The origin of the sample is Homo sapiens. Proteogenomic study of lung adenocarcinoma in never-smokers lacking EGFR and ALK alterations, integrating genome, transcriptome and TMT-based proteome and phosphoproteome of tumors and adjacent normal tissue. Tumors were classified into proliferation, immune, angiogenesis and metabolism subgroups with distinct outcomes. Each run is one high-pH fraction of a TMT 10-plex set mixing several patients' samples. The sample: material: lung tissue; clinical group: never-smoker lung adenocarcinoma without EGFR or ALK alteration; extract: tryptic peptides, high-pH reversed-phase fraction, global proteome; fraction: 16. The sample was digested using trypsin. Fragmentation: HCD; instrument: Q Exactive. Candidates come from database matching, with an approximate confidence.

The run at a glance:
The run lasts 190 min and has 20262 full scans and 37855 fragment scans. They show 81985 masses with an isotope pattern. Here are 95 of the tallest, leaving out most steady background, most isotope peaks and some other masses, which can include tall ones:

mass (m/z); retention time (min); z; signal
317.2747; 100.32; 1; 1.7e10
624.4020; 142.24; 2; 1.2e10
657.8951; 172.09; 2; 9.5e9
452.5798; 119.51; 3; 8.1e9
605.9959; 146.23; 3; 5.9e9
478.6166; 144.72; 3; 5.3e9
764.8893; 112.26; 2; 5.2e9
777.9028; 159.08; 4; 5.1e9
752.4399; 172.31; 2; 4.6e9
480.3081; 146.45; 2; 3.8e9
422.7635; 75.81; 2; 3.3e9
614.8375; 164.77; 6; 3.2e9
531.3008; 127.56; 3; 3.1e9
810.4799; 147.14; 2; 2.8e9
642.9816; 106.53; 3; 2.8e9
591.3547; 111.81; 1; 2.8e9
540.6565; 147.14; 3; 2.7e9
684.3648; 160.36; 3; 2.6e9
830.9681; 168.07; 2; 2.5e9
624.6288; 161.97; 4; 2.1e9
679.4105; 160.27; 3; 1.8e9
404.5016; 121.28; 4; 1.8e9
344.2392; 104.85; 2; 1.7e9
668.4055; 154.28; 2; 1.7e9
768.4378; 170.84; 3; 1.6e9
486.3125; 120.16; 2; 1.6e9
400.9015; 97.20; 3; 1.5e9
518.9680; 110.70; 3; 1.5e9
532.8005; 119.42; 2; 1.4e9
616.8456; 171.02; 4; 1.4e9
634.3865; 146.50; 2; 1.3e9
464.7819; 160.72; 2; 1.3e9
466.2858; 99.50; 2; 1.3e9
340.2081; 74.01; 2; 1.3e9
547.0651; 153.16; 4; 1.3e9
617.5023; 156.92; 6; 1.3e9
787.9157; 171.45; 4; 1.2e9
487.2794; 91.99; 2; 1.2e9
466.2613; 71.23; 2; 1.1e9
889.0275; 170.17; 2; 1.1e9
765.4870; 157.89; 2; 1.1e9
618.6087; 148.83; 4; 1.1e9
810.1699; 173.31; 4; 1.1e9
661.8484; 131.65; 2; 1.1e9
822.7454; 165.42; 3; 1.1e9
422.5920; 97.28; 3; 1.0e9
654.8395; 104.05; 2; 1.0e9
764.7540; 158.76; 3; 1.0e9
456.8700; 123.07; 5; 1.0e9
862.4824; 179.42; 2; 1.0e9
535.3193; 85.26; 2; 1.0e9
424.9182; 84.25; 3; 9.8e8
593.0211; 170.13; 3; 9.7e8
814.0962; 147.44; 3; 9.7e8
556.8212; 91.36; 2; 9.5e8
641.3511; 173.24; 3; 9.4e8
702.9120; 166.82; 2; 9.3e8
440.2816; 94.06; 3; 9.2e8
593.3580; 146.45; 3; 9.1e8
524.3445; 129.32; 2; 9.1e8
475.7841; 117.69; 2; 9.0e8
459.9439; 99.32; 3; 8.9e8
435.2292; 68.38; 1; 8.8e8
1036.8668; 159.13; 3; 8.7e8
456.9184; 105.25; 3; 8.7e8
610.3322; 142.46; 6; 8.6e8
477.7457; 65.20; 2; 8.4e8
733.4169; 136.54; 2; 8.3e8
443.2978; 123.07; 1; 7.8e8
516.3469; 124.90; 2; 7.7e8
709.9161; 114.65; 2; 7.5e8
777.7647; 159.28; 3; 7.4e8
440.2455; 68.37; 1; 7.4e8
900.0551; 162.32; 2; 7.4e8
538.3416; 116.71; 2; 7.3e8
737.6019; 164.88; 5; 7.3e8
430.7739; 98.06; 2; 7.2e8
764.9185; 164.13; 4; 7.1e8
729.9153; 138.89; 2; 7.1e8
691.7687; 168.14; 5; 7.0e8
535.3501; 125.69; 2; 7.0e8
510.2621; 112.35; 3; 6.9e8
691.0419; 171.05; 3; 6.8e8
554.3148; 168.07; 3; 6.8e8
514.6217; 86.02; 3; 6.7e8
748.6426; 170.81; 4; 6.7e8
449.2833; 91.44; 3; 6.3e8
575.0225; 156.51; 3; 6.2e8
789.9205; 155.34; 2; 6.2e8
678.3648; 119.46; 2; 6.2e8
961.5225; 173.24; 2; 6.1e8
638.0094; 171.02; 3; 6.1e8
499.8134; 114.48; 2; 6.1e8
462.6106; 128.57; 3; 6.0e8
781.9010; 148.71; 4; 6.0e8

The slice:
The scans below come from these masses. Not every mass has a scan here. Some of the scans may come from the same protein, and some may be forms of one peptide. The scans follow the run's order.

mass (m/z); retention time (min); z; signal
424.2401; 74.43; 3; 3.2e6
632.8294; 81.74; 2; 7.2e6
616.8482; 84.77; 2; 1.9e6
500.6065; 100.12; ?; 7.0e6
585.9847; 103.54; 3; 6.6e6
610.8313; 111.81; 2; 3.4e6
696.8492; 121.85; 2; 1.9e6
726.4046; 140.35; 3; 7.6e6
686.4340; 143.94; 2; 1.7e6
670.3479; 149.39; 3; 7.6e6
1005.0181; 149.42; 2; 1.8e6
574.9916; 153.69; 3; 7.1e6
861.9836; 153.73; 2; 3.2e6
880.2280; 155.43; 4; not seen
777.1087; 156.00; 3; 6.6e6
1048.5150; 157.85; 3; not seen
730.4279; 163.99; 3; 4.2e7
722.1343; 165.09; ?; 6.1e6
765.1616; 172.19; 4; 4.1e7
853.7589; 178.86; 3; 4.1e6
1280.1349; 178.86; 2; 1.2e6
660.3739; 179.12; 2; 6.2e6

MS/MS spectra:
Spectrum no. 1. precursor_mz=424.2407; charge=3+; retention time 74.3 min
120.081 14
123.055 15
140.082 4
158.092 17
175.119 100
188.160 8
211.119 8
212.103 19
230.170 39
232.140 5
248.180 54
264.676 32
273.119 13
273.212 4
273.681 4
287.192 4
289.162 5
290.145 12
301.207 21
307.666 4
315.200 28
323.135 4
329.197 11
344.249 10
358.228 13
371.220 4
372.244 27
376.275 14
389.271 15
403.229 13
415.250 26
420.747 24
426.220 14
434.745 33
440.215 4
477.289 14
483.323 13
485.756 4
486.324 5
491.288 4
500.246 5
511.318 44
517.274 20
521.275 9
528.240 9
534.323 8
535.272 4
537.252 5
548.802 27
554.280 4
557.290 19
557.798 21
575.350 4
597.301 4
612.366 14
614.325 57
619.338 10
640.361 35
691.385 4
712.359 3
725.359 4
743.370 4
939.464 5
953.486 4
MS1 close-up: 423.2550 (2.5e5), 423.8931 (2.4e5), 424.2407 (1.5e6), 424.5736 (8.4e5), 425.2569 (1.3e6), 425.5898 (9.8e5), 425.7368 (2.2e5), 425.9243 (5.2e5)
Putative IDs:
#1 (tmt)-AAREPNIDR (confidence 99%)
Fragment annotation: y1 at 175.12 | y2 at 290.15 | y3 at 403.23 | y4 at 517.27 | y5 at 614.33 | y5(2+) at 307.67 | y6 at 743.37 | y8(2+) at 485.76 | b1 at 301.21 | b2 at 372.24 | b3(2+) at 264.68 | b4(2+) at 329.20 | b6(2+) at 434.75 | b7(2+) at 491.29 | b8(2+) at 548.80 | y1-NH3 at 158.09 | y2-NH3 at 273.12 | y4-NH3 at 500.25 | y5-NH3 at 597.30 | y6-H2O at 725.36 | y8-NH3 at 953.49 | b3-NH3 at 511.32 | b4-NH3 at 640.36 | a1 at 273.21 | a2 at 344.25 | PN internal at 212.10 | PNID internal at 440.22 | tag ion at 230.17

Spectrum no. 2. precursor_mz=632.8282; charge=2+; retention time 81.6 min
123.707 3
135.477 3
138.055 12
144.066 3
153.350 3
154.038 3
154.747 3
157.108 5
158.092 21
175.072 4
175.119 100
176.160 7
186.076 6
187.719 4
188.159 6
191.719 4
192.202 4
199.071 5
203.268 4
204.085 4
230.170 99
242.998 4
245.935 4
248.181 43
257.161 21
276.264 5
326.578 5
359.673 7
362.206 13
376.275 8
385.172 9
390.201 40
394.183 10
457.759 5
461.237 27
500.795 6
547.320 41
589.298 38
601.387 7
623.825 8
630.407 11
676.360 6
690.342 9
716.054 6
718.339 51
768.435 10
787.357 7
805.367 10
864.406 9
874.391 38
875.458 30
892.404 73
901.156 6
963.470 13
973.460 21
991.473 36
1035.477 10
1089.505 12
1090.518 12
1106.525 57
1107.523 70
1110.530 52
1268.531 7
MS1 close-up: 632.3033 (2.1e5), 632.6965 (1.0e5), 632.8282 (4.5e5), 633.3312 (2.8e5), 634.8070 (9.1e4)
Putative IDs:
#1 (tmt)-C(cam)AQESSVVR (confidence 99%)
Fragment annotation: y1 at 175.12 | y5 at 547.32 | y6 at 676.36 | y8 at 875.46 | b1 at 390.20 | b2 at 461.24 | b3 at 589.30 | b4 at 718.34 | b5 at 805.37 | b6 at 892.40 | b7 at 991.47 | y1-H2O at 157.11 | y1-NH3 at 158.09 | y2-NH3 at 257.16 | b5-H2O at 787.36 | b6-H2O at 874.39 | b7-H2O at 973.46 | a1 at 362.21 | a4 at 690.34 | a6 at 864.41 | a7 at 963.47 | prec-H2O(2+) at 623.83 | SS internal at 175.07 | tag ion at 230.17

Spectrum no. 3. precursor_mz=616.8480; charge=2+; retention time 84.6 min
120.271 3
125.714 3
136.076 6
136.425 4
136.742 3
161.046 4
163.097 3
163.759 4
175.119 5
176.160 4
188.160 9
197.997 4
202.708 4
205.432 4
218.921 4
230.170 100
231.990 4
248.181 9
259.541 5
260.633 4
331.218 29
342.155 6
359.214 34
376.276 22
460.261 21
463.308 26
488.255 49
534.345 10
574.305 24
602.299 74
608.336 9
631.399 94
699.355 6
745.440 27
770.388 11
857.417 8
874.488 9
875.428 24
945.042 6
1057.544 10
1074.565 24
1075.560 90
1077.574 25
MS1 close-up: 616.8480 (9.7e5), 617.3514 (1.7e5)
Putative IDs:
#1 (tmt)-EENPASK(tmt) (confidence 99%)
Fragment annotation: y1 at 376.28 | y2 at 463.31 | y3 at 534.35 | y4 at 631.40 | y5 at 745.44 | y6 at 874.49 | b1 at 359.21 | b2 at 488.26 | b3 at 602.30 | b4 at 699.36 | b5 at 770.39 | b6 at 857.42 | a1 at 331.22 | a2 at 460.26 | a3 at 574.31 | prec-NH3(2+) at 608.34 | tag ion at 230.17

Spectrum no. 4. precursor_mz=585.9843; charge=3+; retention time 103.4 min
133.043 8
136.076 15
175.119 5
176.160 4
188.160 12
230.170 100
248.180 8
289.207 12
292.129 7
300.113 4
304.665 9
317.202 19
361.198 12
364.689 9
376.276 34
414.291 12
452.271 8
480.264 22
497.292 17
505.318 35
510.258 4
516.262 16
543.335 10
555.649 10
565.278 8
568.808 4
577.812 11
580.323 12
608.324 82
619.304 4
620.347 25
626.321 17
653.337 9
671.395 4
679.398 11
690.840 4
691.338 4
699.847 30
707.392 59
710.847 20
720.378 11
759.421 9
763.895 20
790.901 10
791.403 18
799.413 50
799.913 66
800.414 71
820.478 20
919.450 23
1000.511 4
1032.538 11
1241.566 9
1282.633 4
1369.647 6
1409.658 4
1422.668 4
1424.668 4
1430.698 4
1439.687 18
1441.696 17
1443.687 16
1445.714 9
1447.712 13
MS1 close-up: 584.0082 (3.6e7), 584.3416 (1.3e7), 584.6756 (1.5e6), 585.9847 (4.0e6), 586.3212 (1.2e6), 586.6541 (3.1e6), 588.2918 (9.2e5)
Putative IDs:
#1 (tmt)-SYQVIC(cam)RDEK(tmt) (confidence 99%)
Fragment annotation: y1 at 376.28 | y2 at 505.32 | y3 at 620.35 | y9(2+) at 720.38 | b1 at 317.20 | b2 at 480.26 | b3 at 608.32 | b4 at 707.39 | b5 at 820.48 | b7(2+) at 568.81 | b8(2+) at 626.32 | b9(2+) at 690.84 | y4-NH3 at 759.42 | y5-NH3 at 919.45 | y6-NH3 at 1032.54 | a1 at 289.21 | a2 at 452.27 | a3 at 580.32 | a4 at 679.40 | imm C(cam) at 133.04 | imm Y at 136.08 | tag ion at 230.17 | b9(2+)+i at 691.34

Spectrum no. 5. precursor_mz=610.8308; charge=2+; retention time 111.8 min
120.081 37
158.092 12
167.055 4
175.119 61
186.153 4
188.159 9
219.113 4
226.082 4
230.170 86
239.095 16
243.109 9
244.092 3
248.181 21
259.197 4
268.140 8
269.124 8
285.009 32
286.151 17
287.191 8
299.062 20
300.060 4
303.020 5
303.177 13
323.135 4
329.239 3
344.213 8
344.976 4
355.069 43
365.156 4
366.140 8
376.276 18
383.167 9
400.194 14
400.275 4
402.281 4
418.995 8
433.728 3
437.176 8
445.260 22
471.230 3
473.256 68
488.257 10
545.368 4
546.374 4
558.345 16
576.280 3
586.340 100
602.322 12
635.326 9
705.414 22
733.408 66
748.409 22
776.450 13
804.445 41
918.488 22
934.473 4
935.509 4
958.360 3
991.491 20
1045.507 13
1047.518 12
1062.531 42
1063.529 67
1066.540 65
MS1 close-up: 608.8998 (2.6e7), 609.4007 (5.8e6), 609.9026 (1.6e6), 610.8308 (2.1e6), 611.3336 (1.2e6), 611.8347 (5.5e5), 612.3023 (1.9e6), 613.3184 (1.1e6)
Putative IDs:
#1 (tmt)-GGELFANQR (confidence 99%)
Fragment annotation: y1 at 175.12 | y2 at 303.18 | y4 at 488.26 | y5 at 635.33 | y6 at 748.41 | y8 at 934.47 | b1 at 287.19 | b2 at 344.21 | b3 at 473.26 | b4 at 586.34 | b5 at 733.41 | b6 at 804.45 | b7 at 918.49 | y1-NH3 at 158.09 | y2-NH3 at 286.15 | y3-NH3 at 400.19 | y4-NH3 at 471.23 | a1 at 259.20 | a3 at 445.26 | a4 at 558.35 | a5 at 705.41 | a6 at 776.45 | prec-NH3(2+) at 602.32 | FA internal at 219.11 | NQ internal at 243.11 | imm F at 120.08 | tag ion at 230.17

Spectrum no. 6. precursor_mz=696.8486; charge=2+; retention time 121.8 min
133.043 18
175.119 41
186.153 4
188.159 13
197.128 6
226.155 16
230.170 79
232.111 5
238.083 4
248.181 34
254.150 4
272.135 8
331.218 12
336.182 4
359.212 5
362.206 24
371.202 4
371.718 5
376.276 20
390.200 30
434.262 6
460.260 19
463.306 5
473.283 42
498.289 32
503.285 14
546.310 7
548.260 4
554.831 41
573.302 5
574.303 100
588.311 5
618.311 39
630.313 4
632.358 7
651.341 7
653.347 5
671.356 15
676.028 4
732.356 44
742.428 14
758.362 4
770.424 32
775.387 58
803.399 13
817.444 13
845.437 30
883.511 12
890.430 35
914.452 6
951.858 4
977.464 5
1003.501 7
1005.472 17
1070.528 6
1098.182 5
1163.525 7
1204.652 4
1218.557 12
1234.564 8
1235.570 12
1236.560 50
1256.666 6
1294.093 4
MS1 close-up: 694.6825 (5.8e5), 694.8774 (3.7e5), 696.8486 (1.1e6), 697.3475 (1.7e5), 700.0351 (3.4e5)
Putative IDs:
#1 (tmt)-C(cam)LDNLC(cam)VNR (confidence 99%)
Fragment annotation: y1 at 175.12 | y4 at 548.26 | y6 at 775.39 | y8 at 1003.50 | b1 at 390.20 | b2 at 503.29 | b3 at 618.31 | b4 at 732.36 | b5 at 845.44 | b6 at 1005.47 | y2-NH3 at 272.14 | y3-NH3 at 371.20 | y6-NH3 at 758.36 | a1 at 362.21 | a5 at 817.44 | imm C(cam) at 133.04 | tag ion at 230.17

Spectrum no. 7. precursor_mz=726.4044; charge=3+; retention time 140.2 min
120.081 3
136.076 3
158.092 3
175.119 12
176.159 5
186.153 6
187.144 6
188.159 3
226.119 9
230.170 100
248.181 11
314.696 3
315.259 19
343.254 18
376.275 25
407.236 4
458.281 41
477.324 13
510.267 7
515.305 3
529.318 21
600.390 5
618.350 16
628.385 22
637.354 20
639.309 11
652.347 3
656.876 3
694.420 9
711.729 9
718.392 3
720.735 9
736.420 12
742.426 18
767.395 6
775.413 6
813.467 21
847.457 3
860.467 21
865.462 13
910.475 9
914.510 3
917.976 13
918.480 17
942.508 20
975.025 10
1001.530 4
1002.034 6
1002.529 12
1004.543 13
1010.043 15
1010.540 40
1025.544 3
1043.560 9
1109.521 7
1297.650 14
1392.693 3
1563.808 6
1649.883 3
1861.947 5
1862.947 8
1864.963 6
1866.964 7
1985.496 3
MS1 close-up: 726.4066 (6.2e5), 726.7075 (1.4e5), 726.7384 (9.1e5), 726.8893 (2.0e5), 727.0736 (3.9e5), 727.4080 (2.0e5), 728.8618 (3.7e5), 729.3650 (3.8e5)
Putative IDs:
#1 (tmt)-IDAVNAETIREVC(cam)TK(tmt) (confidence 99%)
Fragment annotation: y1 at 376.28 | y2 at 477.32 | y3 at 637.35 | y4 at 736.42 | y5 at 865.46 | y8(2+) at 618.35 | y10(2+) at 718.39 | y11(2+) at 775.41 | y13(2+) at 860.47 | y14(2+) at 917.98 | b1 at 343.25 | b2 at 458.28 | b3 at 529.32 | b4 at 628.39 | b5 at 742.43 | b6 at 813.47 | b7 at 942.51 | b8 at 1043.56 | b10(2+) at 656.88 | y5-H2O at 847.46 | y6-NH3 at 1004.54 | b8-H2O at 1025.54 | a1 at 315.26 | a4 at 600.39 | a7 at 914.51 | prec-NH3(3+) at 720.74 | tag ion at 230.17 | y14(2+)+i at 918.48

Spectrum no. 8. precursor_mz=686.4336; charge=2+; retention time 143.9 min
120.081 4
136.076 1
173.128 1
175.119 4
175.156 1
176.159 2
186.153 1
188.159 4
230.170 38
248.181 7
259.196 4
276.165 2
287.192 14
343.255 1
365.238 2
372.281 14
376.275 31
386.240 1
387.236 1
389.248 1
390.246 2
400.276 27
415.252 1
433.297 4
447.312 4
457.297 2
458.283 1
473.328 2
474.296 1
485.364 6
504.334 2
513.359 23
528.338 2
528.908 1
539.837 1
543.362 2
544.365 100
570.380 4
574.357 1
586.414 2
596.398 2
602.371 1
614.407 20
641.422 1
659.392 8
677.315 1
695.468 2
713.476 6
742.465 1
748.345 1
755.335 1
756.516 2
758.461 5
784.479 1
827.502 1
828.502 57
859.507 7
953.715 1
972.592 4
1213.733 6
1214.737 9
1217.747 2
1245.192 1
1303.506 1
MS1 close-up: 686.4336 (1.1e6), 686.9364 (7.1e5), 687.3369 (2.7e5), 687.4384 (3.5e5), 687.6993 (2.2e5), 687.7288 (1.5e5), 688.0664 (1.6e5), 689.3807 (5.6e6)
Putative IDs:
#1 (tmt)-GLLTVDPAK(tmt) (confidence 99%)
Fragment annotation: y1 at 376.28 | y2 at 447.31 | y3 at 544.37 | y4 at 659.39 | y5 at 758.46 | y6 at 859.51 | y7 at 972.59 | b1 at 287.19 | b2 at 400.28 | b3 at 513.36 | b4 at 614.41 | b5 at 713.48 | b6 at 828.50 | b4-H2O at 596.40 | b5-H2O at 695.47 | a1 at 259.20 | a2 at 372.28 | a3 at 485.36 | a4 at 586.41 | tag ion at 230.17

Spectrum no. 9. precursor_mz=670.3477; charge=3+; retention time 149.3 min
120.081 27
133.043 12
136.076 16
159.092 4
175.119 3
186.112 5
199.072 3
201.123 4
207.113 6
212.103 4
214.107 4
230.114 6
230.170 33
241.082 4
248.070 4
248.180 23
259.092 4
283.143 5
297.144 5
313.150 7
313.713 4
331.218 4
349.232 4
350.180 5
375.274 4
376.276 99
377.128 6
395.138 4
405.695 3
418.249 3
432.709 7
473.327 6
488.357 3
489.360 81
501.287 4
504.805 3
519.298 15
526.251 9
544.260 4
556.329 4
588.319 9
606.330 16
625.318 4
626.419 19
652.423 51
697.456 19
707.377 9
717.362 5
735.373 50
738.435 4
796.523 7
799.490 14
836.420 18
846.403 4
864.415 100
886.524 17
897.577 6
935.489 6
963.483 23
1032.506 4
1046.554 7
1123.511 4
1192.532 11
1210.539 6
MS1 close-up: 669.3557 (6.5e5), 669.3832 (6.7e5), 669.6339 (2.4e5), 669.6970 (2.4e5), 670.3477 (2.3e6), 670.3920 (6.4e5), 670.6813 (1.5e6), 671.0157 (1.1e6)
Putative IDs:
#1 (tmt)-TSTSEEVC(cam)SFYLK(tmt) (confidence 99%)
Fragment annotation: y1 at 376.28 | y2 at 489.36 | y3 at 652.42 | y4 at 799.49 | y5 at 886.52 | y6 at 1046.55 | b1 at 331.22 | b2 at 418.25 | b3 at 519.30 | b4 at 606.33 | b5 at 735.37 | b6 at 864.42 | b7 at 963.48 | b8 at 1123.51 | b9 at 1210.54 | b3-H2O at 501.29 | b4-H2O at 588.32 | b5-H2O at 717.36 | b6-H2O at 846.40 | b9-H2O at 1192.53 | a5 at 707.38 | a6 at 836.42 | a7 at 935.49 | EE-H2O internal at 241.08 | C(cam)S internal at 248.07 | EE internal at 259.09 | C(cam)SF-H2O internal at 377.13 | C(cam)SF internal at 395.14 | imm F at 120.08 | imm C(cam) at 133.04 | imm Y at 136.08 | tag ion at 230.17

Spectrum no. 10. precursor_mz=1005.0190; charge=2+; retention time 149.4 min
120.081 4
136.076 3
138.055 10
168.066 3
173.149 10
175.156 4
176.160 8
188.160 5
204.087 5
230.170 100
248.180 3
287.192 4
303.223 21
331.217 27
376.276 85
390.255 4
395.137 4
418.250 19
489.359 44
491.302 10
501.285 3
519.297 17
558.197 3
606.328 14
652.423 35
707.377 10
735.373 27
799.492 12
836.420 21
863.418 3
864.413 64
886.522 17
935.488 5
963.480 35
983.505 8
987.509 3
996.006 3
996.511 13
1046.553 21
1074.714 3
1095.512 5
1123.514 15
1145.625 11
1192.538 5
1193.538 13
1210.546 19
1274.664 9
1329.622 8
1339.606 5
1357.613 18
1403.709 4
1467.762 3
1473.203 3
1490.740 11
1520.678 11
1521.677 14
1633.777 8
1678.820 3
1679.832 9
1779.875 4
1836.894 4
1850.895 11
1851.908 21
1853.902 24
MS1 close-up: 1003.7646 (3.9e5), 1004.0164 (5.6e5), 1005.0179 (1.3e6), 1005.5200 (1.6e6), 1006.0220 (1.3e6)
The same neutral mass as scan 9, in a different charge state and at about the same time. Recurring here: that scan's b8, b9, y1, y2, y3, y4, y5 and y6.
Putative IDs:
#1 (tmt)-TSTSEEVC(cam)SFYLK(tmt) (confidence 99%)
Fragment annotation: y1 at 376.28 | y2 at 489.36 | y3 at 652.42 | y4 at 799.49 | y5 at 886.52 | y6 at 1046.55 | y7 at 1145.63 | y8 at 1274.66 | y9 at 1403.71 | y10 at 1490.74 | y12 at 1678.82 | b1 at 331.22 | b2 at 418.25 | b3 at 519.30 | b4 at 606.33 | b5 at 735.37 | b6 at 864.41 | b7 at 963.48 | b8 at 1123.51 | b9 at 1210.55 | b10 at 1357.61 | b11 at 1520.68 | b3-H2O at 501.29 | b9-H2O at 1192.54 | b10-H2O at 1339.61 | a1 at 303.22 | a2 at 390.26 | a3 at 491.30 | a5 at 707.38 | a6 at 836.42 | a7 at 935.49 | a8 at 1095.51 | a10 at 1329.62 | prec-H2O(2+) at 996.01 | prec-NH3(2+) at 996.51 | C(cam)SF internal at 395.14 | C(cam)SFY internal at 558.20 | imm F at 120.08 | imm Y at 136.08 | tag ion at 230.17 | b11+i at 1521.68

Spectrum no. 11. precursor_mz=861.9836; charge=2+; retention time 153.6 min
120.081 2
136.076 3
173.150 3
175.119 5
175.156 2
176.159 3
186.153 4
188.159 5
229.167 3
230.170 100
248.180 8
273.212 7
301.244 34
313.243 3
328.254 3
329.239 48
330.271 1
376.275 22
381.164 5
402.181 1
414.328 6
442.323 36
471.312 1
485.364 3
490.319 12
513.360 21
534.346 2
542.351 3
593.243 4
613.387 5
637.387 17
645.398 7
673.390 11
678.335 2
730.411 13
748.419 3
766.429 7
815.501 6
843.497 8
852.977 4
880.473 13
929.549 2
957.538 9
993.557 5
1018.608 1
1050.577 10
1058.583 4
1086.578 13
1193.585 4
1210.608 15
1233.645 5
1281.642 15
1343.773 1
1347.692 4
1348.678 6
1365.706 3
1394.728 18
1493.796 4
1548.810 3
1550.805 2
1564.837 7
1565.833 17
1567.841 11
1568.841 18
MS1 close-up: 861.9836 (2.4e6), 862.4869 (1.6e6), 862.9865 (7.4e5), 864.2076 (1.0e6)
Putative IDs:
#1 (tmt)-VLAC(cam)GLNEFNK(tmt) (confidence 99%)
Fragment annotation: y1 at 376.28 | y2 at 490.32 | y3 at 637.39 | y4 at 766.43 | y5 at 880.47 | y6 at 993.56 | y7 at 1050.58 | y8 at 1210.61 | y9 at 1281.64 | y10 at 1394.73 | b1 at 329.24 | b2 at 442.32 | b3 at 513.36 | b4 at 673.39 | b5 at 730.41 | b6 at 843.50 | b7 at 957.54 | b8 at 1086.58 | b9 at 1233.65 | b10 at 1347.69 | y4-H2O at 748.42 | y8-NH3 at 1193.59 | a1 at 301.24 | a2 at 414.33 | a3 at 485.36 | a4 at 645.40 | a6 at 815.50 | a7 at 929.55 | a8 at 1058.58 | prec-H2O(2+) at 852.98 | LAC(cam)G internal at 402.18 | imm F at 120.08 | tag ion at 230.17

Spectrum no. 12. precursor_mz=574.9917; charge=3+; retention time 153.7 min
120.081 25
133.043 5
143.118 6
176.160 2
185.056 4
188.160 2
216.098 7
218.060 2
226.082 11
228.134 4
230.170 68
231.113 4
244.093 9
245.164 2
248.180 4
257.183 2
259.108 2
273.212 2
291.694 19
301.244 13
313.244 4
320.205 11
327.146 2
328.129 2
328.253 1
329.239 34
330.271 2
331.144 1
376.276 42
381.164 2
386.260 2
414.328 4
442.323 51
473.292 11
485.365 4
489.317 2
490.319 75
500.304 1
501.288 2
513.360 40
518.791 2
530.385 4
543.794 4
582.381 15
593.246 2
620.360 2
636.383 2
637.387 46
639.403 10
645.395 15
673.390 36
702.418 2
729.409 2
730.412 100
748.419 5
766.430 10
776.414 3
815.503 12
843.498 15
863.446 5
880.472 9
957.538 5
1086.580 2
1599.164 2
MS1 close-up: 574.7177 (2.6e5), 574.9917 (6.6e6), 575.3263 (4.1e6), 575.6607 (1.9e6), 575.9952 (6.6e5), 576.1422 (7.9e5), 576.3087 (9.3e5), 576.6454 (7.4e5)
The same neutral mass as scan 11, in a different charge state and at about the same time. Recurring here: scan 11's b6, b7, b8, y1, y2, y3, y4 and y5.
Putative IDs:
#1 (tmt)-VLAC(cam)GLNEFNK(tmt) (confidence 99%)
Fragment annotation: y1 at 376.28 | y2 at 490.32 | y3 at 637.39 | y4 at 766.43 | y5 at 880.47 | b1 at 329.24 | b2 at 442.32 | b3 at 513.36 | b4 at 673.39 | b5 at 730.41 | b6 at 843.50 | b7 at 957.54 | b8 at 1086.58 | y2-NH3 at 473.29 | y3-NH3 at 620.36 | y4-H2O at 748.42 | y5-NH3 at 863.45 | a1 at 301.24 | a2 at 414.33 | a3 at 485.37 | a4 at 645.40 | a5 at 702.42 | a6 at 815.50 | NE-CO internal at 216.10 | C(cam)G internal at 218.06 | NE-H2O internal at 226.08 | LN internal at 228.13 | NE internal at 244.09 | C(cam)GL internal at 331.14 | imm F at 120.08 | imm C(cam) at 133.04 | tag ion at 230.17

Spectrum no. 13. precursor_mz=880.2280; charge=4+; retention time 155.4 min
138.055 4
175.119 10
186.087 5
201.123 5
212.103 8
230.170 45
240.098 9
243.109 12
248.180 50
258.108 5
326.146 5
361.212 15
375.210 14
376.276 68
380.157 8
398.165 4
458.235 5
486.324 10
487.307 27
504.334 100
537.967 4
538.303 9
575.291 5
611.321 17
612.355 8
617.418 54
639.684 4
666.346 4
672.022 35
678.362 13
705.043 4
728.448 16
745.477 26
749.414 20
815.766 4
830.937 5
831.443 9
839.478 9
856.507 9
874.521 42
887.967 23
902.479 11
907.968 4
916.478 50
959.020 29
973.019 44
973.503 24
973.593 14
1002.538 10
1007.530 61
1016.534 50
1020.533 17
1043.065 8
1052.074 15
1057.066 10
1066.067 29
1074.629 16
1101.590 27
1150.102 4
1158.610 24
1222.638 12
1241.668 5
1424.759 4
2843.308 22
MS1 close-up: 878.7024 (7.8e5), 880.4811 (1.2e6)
Putative IDs:
#1 (tmt)-Q(-nh3)GTLHVGDEIREINGISVANQTVEQLQK(tmt) (confidence 70%)
Fragment annotation: y1 at 376.28 | y2 at 504.33 | y3 at 617.42 | y4 at 745.48 | y5 at 874.52 | y6 at 973.59 | y7 at 1074.63 | b4 at 612.36 | b5 at 749.41 | b5(2+) at 375.21 | b8 at 1020.53 | b9(2+) at 575.29 | b14(2+) at 887.97 | b15(2+) at 916.48 | b15(3+) at 611.32 | b16(2+) at 973.02 | b17(2+) at 1016.53 | b18(2+) at 1066.07 | b19(2+) at 1101.59 | b20(2+) at 1158.61 | b21(2+) at 1222.64 | y2-H2O at 486.32 | y2-NH3 at 487.31 | y4-NH3 at 728.45 | y5-H2O at 856.51 | b15-NH3(2+) at 907.97 | b17-H2O(2+) at 1007.53 | b18-H2O(2+) at 1057.07 | b20-NH3(2+) at 1150.10 | AN internal at 186.09 | IS internal at 201.12 | EQ-H2O internal at 240.10 | NQ internal at 243.11 | EQ internal at 258.11 | tag ion at 230.17

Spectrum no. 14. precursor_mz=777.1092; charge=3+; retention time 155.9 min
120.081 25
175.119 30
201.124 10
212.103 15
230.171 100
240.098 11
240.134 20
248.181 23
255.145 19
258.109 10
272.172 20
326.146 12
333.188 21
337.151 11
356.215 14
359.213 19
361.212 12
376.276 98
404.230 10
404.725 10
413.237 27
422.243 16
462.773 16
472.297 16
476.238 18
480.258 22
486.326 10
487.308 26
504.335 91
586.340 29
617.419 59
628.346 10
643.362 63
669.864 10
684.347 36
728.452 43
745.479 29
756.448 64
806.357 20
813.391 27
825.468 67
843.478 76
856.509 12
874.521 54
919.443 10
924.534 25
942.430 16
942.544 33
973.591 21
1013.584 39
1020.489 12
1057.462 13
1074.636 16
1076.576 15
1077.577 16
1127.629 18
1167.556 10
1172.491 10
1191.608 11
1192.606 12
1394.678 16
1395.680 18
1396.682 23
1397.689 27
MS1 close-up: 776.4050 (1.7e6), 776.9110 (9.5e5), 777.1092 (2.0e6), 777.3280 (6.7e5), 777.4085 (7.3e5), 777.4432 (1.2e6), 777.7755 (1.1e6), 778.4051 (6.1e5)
Putative IDs:
#1 (tmt)-EINGISVANQTVEQLQK(tmt) (confidence 99%)
Fragment annotation: y1 at 376.28 | y2 at 504.34 | y3 at 617.42 | y4 at 745.48 | y5 at 874.52 | y6 at 973.59 | y7 at 1074.64 | b1 at 359.21 | b2 at 472.30 | b3 at 586.34 | b4 at 643.36 | b5 at 756.45 | b6 at 843.48 | b7 at 942.54 | b8 at 1013.58 | b9 at 1127.63 | y2-H2O at 486.33 | y2-NH3 at 487.31 | y4-NH3 at 728.45 | y5-H2O at 856.51 | b6-H2O at 825.47 | b7-H2O at 924.53 | IS internal at 201.12 | EQ-H2O internal at 240.10 | EQ internal at 258.11 | tag ion at 230.17

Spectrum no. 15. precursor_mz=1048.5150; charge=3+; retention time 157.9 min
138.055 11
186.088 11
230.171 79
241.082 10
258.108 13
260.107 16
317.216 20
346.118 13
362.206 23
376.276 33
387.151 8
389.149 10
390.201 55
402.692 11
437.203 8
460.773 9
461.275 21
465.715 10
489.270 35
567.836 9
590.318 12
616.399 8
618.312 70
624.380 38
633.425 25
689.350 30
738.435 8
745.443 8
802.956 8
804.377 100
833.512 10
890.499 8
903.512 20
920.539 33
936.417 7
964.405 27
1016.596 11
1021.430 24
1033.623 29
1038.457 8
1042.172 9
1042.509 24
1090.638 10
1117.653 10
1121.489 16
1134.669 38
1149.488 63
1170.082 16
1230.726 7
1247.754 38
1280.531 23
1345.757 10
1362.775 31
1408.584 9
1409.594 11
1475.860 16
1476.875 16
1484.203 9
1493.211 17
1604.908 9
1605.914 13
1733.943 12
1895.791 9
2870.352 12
Putative IDs:
#1 (tmt)-C(cam)VEADC(cam)GQMQEELDLTISAETRK(tmt) with an M+2 precursor (confidence 98%)
Fragment annotation: y1 at 376.28 | y3 at 633.43 | y3(2+) at 317.22 | y5 at 833.51 | y6 at 920.54 | y6(2+) at 460.77 | y7 at 1033.62 | y8 at 1134.67 | y8(2+) at 567.84 | y9 at 1247.75 | y9(2+) at 624.38 | y10 at 1362.78 | y11 at 1475.86 | y11(2+) at 738.44 | y12 at 1604.91 | y12(2+) at 802.96 | y13 at 1733.94 | b1 at 390.20 | b2 at 489.27 | b3 at 618.31 | b4 at 689.35 | b5 at 804.38 | b6 at 964.41 | b7 at 1021.43 | b8 at 1149.49 | b9 at 1280.53 | b10 at 1408.58 | y3-NH3 at 616.40 | y4-NH3 at 745.44 | y6-NH3 at 903.51 | y7-NH3 at 1016.60 | y9-NH3 at 1230.73 | y10-NH3 at 1345.76 | a1 at 362.21 | a2 at 461.28 | a3 at 590.32 | a6 at 936.42 | a8 at 1121.49 | prec-NH3(3+) at 1042.17 | GQ internal at 186.09 | QE internal at 258.11 | QM internal at 260.11 | C(cam)GQ internal at 346.12 | QEE internal at 387.15 | MQE internal at 389.15 | tag ion at 230.17 | prec-NH3(3+)+i at 1042.51 | b10+i at 1409.59 | y11+i at 1476.88 | y12+i at 1605.91

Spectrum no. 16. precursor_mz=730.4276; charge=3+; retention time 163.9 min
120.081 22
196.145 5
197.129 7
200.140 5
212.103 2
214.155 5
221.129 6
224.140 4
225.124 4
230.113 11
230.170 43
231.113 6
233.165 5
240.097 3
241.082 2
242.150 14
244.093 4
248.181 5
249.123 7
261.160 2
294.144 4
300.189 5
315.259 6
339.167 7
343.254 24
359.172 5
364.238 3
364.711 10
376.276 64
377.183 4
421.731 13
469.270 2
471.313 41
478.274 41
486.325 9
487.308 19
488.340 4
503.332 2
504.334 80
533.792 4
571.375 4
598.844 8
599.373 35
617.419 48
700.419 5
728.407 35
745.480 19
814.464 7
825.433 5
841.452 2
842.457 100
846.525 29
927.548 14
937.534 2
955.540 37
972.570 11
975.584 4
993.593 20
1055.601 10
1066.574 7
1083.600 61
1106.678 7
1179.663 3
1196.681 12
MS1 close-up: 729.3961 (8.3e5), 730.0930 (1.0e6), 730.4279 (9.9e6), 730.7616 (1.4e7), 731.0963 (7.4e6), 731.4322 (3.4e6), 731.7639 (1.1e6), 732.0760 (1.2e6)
Putative IDs:
#1 (tmt)-LQQENLQIFTQLQK(tmt) (confidence 99%)
Fragment annotation: y1 at 376.28 | y2 at 504.33 | y3 at 617.42 | y4 at 745.48 | y5 at 846.53 | y6 at 993.59 | y7 at 1106.68 | b1 at 343.25 | b2 at 471.31 | b3 at 599.37 | b4 at 728.41 | b5 at 842.46 | b6 at 955.54 | b7 at 1083.60 | b8 at 1196.68 | y2-H2O at 486.33 | y2-NH3 at 487.31 | y6-H2O at 975.58 | b5-NH3 at 825.43 | b6-H2O at 937.53 | b7-NH3 at 1066.57 | b8-NH3 at 1179.66 | a1 at 315.26 | a3 at 571.38 | a4 at 700.42 | a5 at 814.46 | a6 at 927.55 | a7 at 1055.60 | TQ-H2O internal at 212.10 | LQ-CO internal at 214.16 | FT-CO internal at 221.13 | TQ internal at 230.11 | FT-H2O internal at 231.11 | IF-CO internal at 233.17 | LQ internal at 242.15 | EN internal at 244.09 | FT internal at 249.12 | IF internal at 261.16 | FTQ-H2O internal at 359.17 | FTQ internal at 377.18 | imm F at 120.08 | tag ion at 230.17

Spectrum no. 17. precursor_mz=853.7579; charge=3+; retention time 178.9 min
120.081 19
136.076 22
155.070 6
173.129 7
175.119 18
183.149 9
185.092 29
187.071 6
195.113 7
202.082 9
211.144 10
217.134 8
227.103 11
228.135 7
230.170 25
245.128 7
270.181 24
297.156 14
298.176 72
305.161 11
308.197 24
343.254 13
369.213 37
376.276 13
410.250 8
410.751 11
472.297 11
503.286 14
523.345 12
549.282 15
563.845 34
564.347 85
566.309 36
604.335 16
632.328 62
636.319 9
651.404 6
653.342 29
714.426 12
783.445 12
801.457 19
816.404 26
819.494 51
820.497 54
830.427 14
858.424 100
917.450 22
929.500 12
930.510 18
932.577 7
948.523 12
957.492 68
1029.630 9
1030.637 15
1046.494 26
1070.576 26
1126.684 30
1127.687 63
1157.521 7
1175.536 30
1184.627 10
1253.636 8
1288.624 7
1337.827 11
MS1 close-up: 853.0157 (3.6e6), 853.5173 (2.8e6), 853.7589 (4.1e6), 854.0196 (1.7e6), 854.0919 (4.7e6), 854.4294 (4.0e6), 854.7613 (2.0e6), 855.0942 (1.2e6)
Putative IDs:
#1 (tmt)-LC(cam)EPEVLNSLEETYSPFFR (confidence 99%)
Fragment annotation: y1 at 175.12 | y4 at 566.31 | y5 at 653.34 | y6 at 816.40 | y7 at 917.45 | y8 at 1046.49 | y9 at 1175.54 | y10 at 1288.62 | b1 at 343.25 | b2 at 503.29 | b3 at 632.33 | b5 at 858.42 | b6 at 957.49 | b7 at 1070.58 | b8 at 1184.63 | y2-NH3 at 305.16 | y4-NH3 at 549.28 | y5-NH3 at 636.32 | y9-H2O at 1157.52 | b9-H2O at 1253.64 | a3 at 604.34 | a5 at 830.43 | a6 at 929.50 | SP internal at 185.09 | NS internal at 202.08 | PF-CO internal at 217.13 | EP internal at 227.10 | LN internal at 228.14 | PF internal at 245.13 | imm F at 120.08 | imm Y at 136.08 | tag ion at 230.17

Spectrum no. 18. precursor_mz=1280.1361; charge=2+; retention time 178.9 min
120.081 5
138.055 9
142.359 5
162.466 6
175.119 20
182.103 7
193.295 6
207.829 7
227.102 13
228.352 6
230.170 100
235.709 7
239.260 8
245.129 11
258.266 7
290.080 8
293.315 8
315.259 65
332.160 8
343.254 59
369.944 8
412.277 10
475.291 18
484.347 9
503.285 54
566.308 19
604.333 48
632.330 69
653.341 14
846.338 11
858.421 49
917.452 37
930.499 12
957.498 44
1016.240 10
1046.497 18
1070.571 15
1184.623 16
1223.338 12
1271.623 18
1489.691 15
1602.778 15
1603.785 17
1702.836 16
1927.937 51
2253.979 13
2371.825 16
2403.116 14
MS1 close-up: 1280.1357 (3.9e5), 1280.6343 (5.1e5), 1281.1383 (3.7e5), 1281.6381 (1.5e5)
Same neutral mass as scan 17, at another charge and at about the same time. The peaks in common include that scan's b6, b7, b8, y1, y4, y5, y7 and y8.
Putative IDs:
#1 (tmt)-LC(cam)EPEVLNSLEETYSPFFR (confidence 99%)
Fragment annotation: y1 at 175.12 | y4 at 566.31 | y5 at 653.34 | y7 at 917.45 | y8 at 1046.50 | y12 at 1489.69 | y13 at 1602.78 | y16 at 1927.94 | b1 at 343.25 | b2 at 503.29 | b3 at 632.33 | b5 at 858.42 | b6 at 957.50 | b7 at 1070.57 | b8 at 1184.62 | a1 at 315.26 | a2 at 475.29 | a3 at 604.33 | prec-NH3(2+) at 1271.62 | EP internal at 227.10 | PF internal at 245.13 | C(cam)E internal at 290.08 | SPF internal at 332.16 | imm F at 120.08 | tag ion at 230.17 | y13+i at 1603.79

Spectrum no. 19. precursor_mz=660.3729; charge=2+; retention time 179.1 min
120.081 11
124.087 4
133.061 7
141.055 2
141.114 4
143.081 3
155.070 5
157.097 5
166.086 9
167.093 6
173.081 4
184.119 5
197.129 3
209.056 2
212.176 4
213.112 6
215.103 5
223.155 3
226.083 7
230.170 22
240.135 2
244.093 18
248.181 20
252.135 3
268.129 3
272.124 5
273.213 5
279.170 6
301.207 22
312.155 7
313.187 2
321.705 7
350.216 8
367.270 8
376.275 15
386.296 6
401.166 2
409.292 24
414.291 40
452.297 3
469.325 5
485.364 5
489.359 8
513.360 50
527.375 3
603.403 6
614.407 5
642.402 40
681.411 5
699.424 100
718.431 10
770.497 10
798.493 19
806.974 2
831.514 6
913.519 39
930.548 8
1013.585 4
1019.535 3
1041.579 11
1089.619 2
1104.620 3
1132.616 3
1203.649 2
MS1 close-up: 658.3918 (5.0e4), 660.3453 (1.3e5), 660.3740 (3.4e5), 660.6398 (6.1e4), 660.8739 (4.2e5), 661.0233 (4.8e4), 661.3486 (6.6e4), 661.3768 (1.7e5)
Putative IDs:
#1 (tmt)-ALVEGVDQLF (confidence 99%)
Fragment annotation: y1 at 166.09 | y2 at 279.17 | y9 at 1019.54 | b1 at 301.21 | b2 at 414.29 | b3 at 513.36 | b4 at 642.40 | b5 at 699.42 | b6 at 798.49 | b7 at 913.52 | b8 at 1041.58 | b5-H2O at 681.41 | a1 at 273.21 | a2 at 386.30 | a3 at 485.36 | a4 at 614.41 | a6 at 770.50 | a8 at 1013.59 | GV internal at 157.10 | VD internal at 215.10 | DQ internal at 244.09 | GVD internal at 272.12 | EGVD internal at 401.17 | imm F at 120.08 | tag ion at 230.17

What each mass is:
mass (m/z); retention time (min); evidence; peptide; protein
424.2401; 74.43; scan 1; (tmt)-AAREPNIDR; EIF4B
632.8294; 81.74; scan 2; (tmt)-C(cam)AQESSVVR; PLAT
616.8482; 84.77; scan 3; (tmt)-EENPASK(tmt); EIF4B (or a close relative)
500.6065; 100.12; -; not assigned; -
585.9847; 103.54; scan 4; (tmt)-SYQVIC(cam)RDEK(tmt); PLAT
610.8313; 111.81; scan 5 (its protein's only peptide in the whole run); (tmt)-GGELFANQR; CBLL1 (rests on one peptide)
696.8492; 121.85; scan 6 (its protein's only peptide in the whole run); (tmt)-C(cam)LDNLC(cam)VNR; GLIPR1 (rests on one peptide)
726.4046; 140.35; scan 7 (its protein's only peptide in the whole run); (tmt)-IDAVNAETIREVC(cam)TK(tmt); PMPCB (rests on one peptide)
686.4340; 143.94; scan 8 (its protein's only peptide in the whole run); (tmt)-GLLTVDPAK(tmt); RPS6KA4 (rests on one peptide)
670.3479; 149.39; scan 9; (tmt)-TSTSEEVC(cam)SFYLK(tmt); C5
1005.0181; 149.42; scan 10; (tmt)-TSTSEEVC(cam)SFYLK(tmt); C5
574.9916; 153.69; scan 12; (tmt)-VLAC(cam)GLNEFNK(tmt); NEK9
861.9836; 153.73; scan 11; (tmt)-VLAC(cam)GLNEFNK(tmt); NEK9
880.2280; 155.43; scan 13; (tmt)-Q(-nh3)GTLHVGDEIREINGISVANQTVEQLQK(tmt) (uncertain); CASK, if the peptide is right
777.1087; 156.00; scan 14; (tmt)-EINGISVANQTVEQLQK(tmt); CASK
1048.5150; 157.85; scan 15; (tmt)-C(cam)VEADC(cam)GQMQEELDLTISAETRK(tmt) with an M+2 precursor; C5
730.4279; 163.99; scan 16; (tmt)-LQQENLQIFTQLQK(tmt); NEK9
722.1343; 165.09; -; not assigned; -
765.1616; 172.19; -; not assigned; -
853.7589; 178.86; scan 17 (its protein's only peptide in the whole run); (tmt)-LC(cam)EPEVLNSLEETYSPFFR; ZC3H14 (rests on one peptide)
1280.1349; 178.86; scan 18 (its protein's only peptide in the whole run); (tmt)-LC(cam)EPEVLNSLEETYSPFFR; ZC3H14 (rests on one peptide)
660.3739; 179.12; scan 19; (tmt)-ALVEGVDQLF; C5

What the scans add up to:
- Scans 1 and 3: 2 peptides of Eukaryotic translation initiation factor 4B (EIF4B, P23588). These scans cover residues 79-87 and 580-586 of its 611 residues. 1 of the peptides could also come from a close relative.
- Scans 2 and 4: 2 peptides of Tissue-type plasminogen activator (PLAT, P00750). These scans cover residues 36-45 and 419-427 of its 562 residues.
- Scans 9, 10, 15 and 19: 3 peptides of Complement C5 (C5, P01031). These scans cover residues 1368-1380, 1441-1450 and 1527-1549 of its 1676 residues.
- Scans 11, 12 and 16: 2 peptides of Serine/threonine-protein kinase Nek9 (NEK9, Q8TD19). These scans cover residues 553-563 and 916-929 of its 979 residues.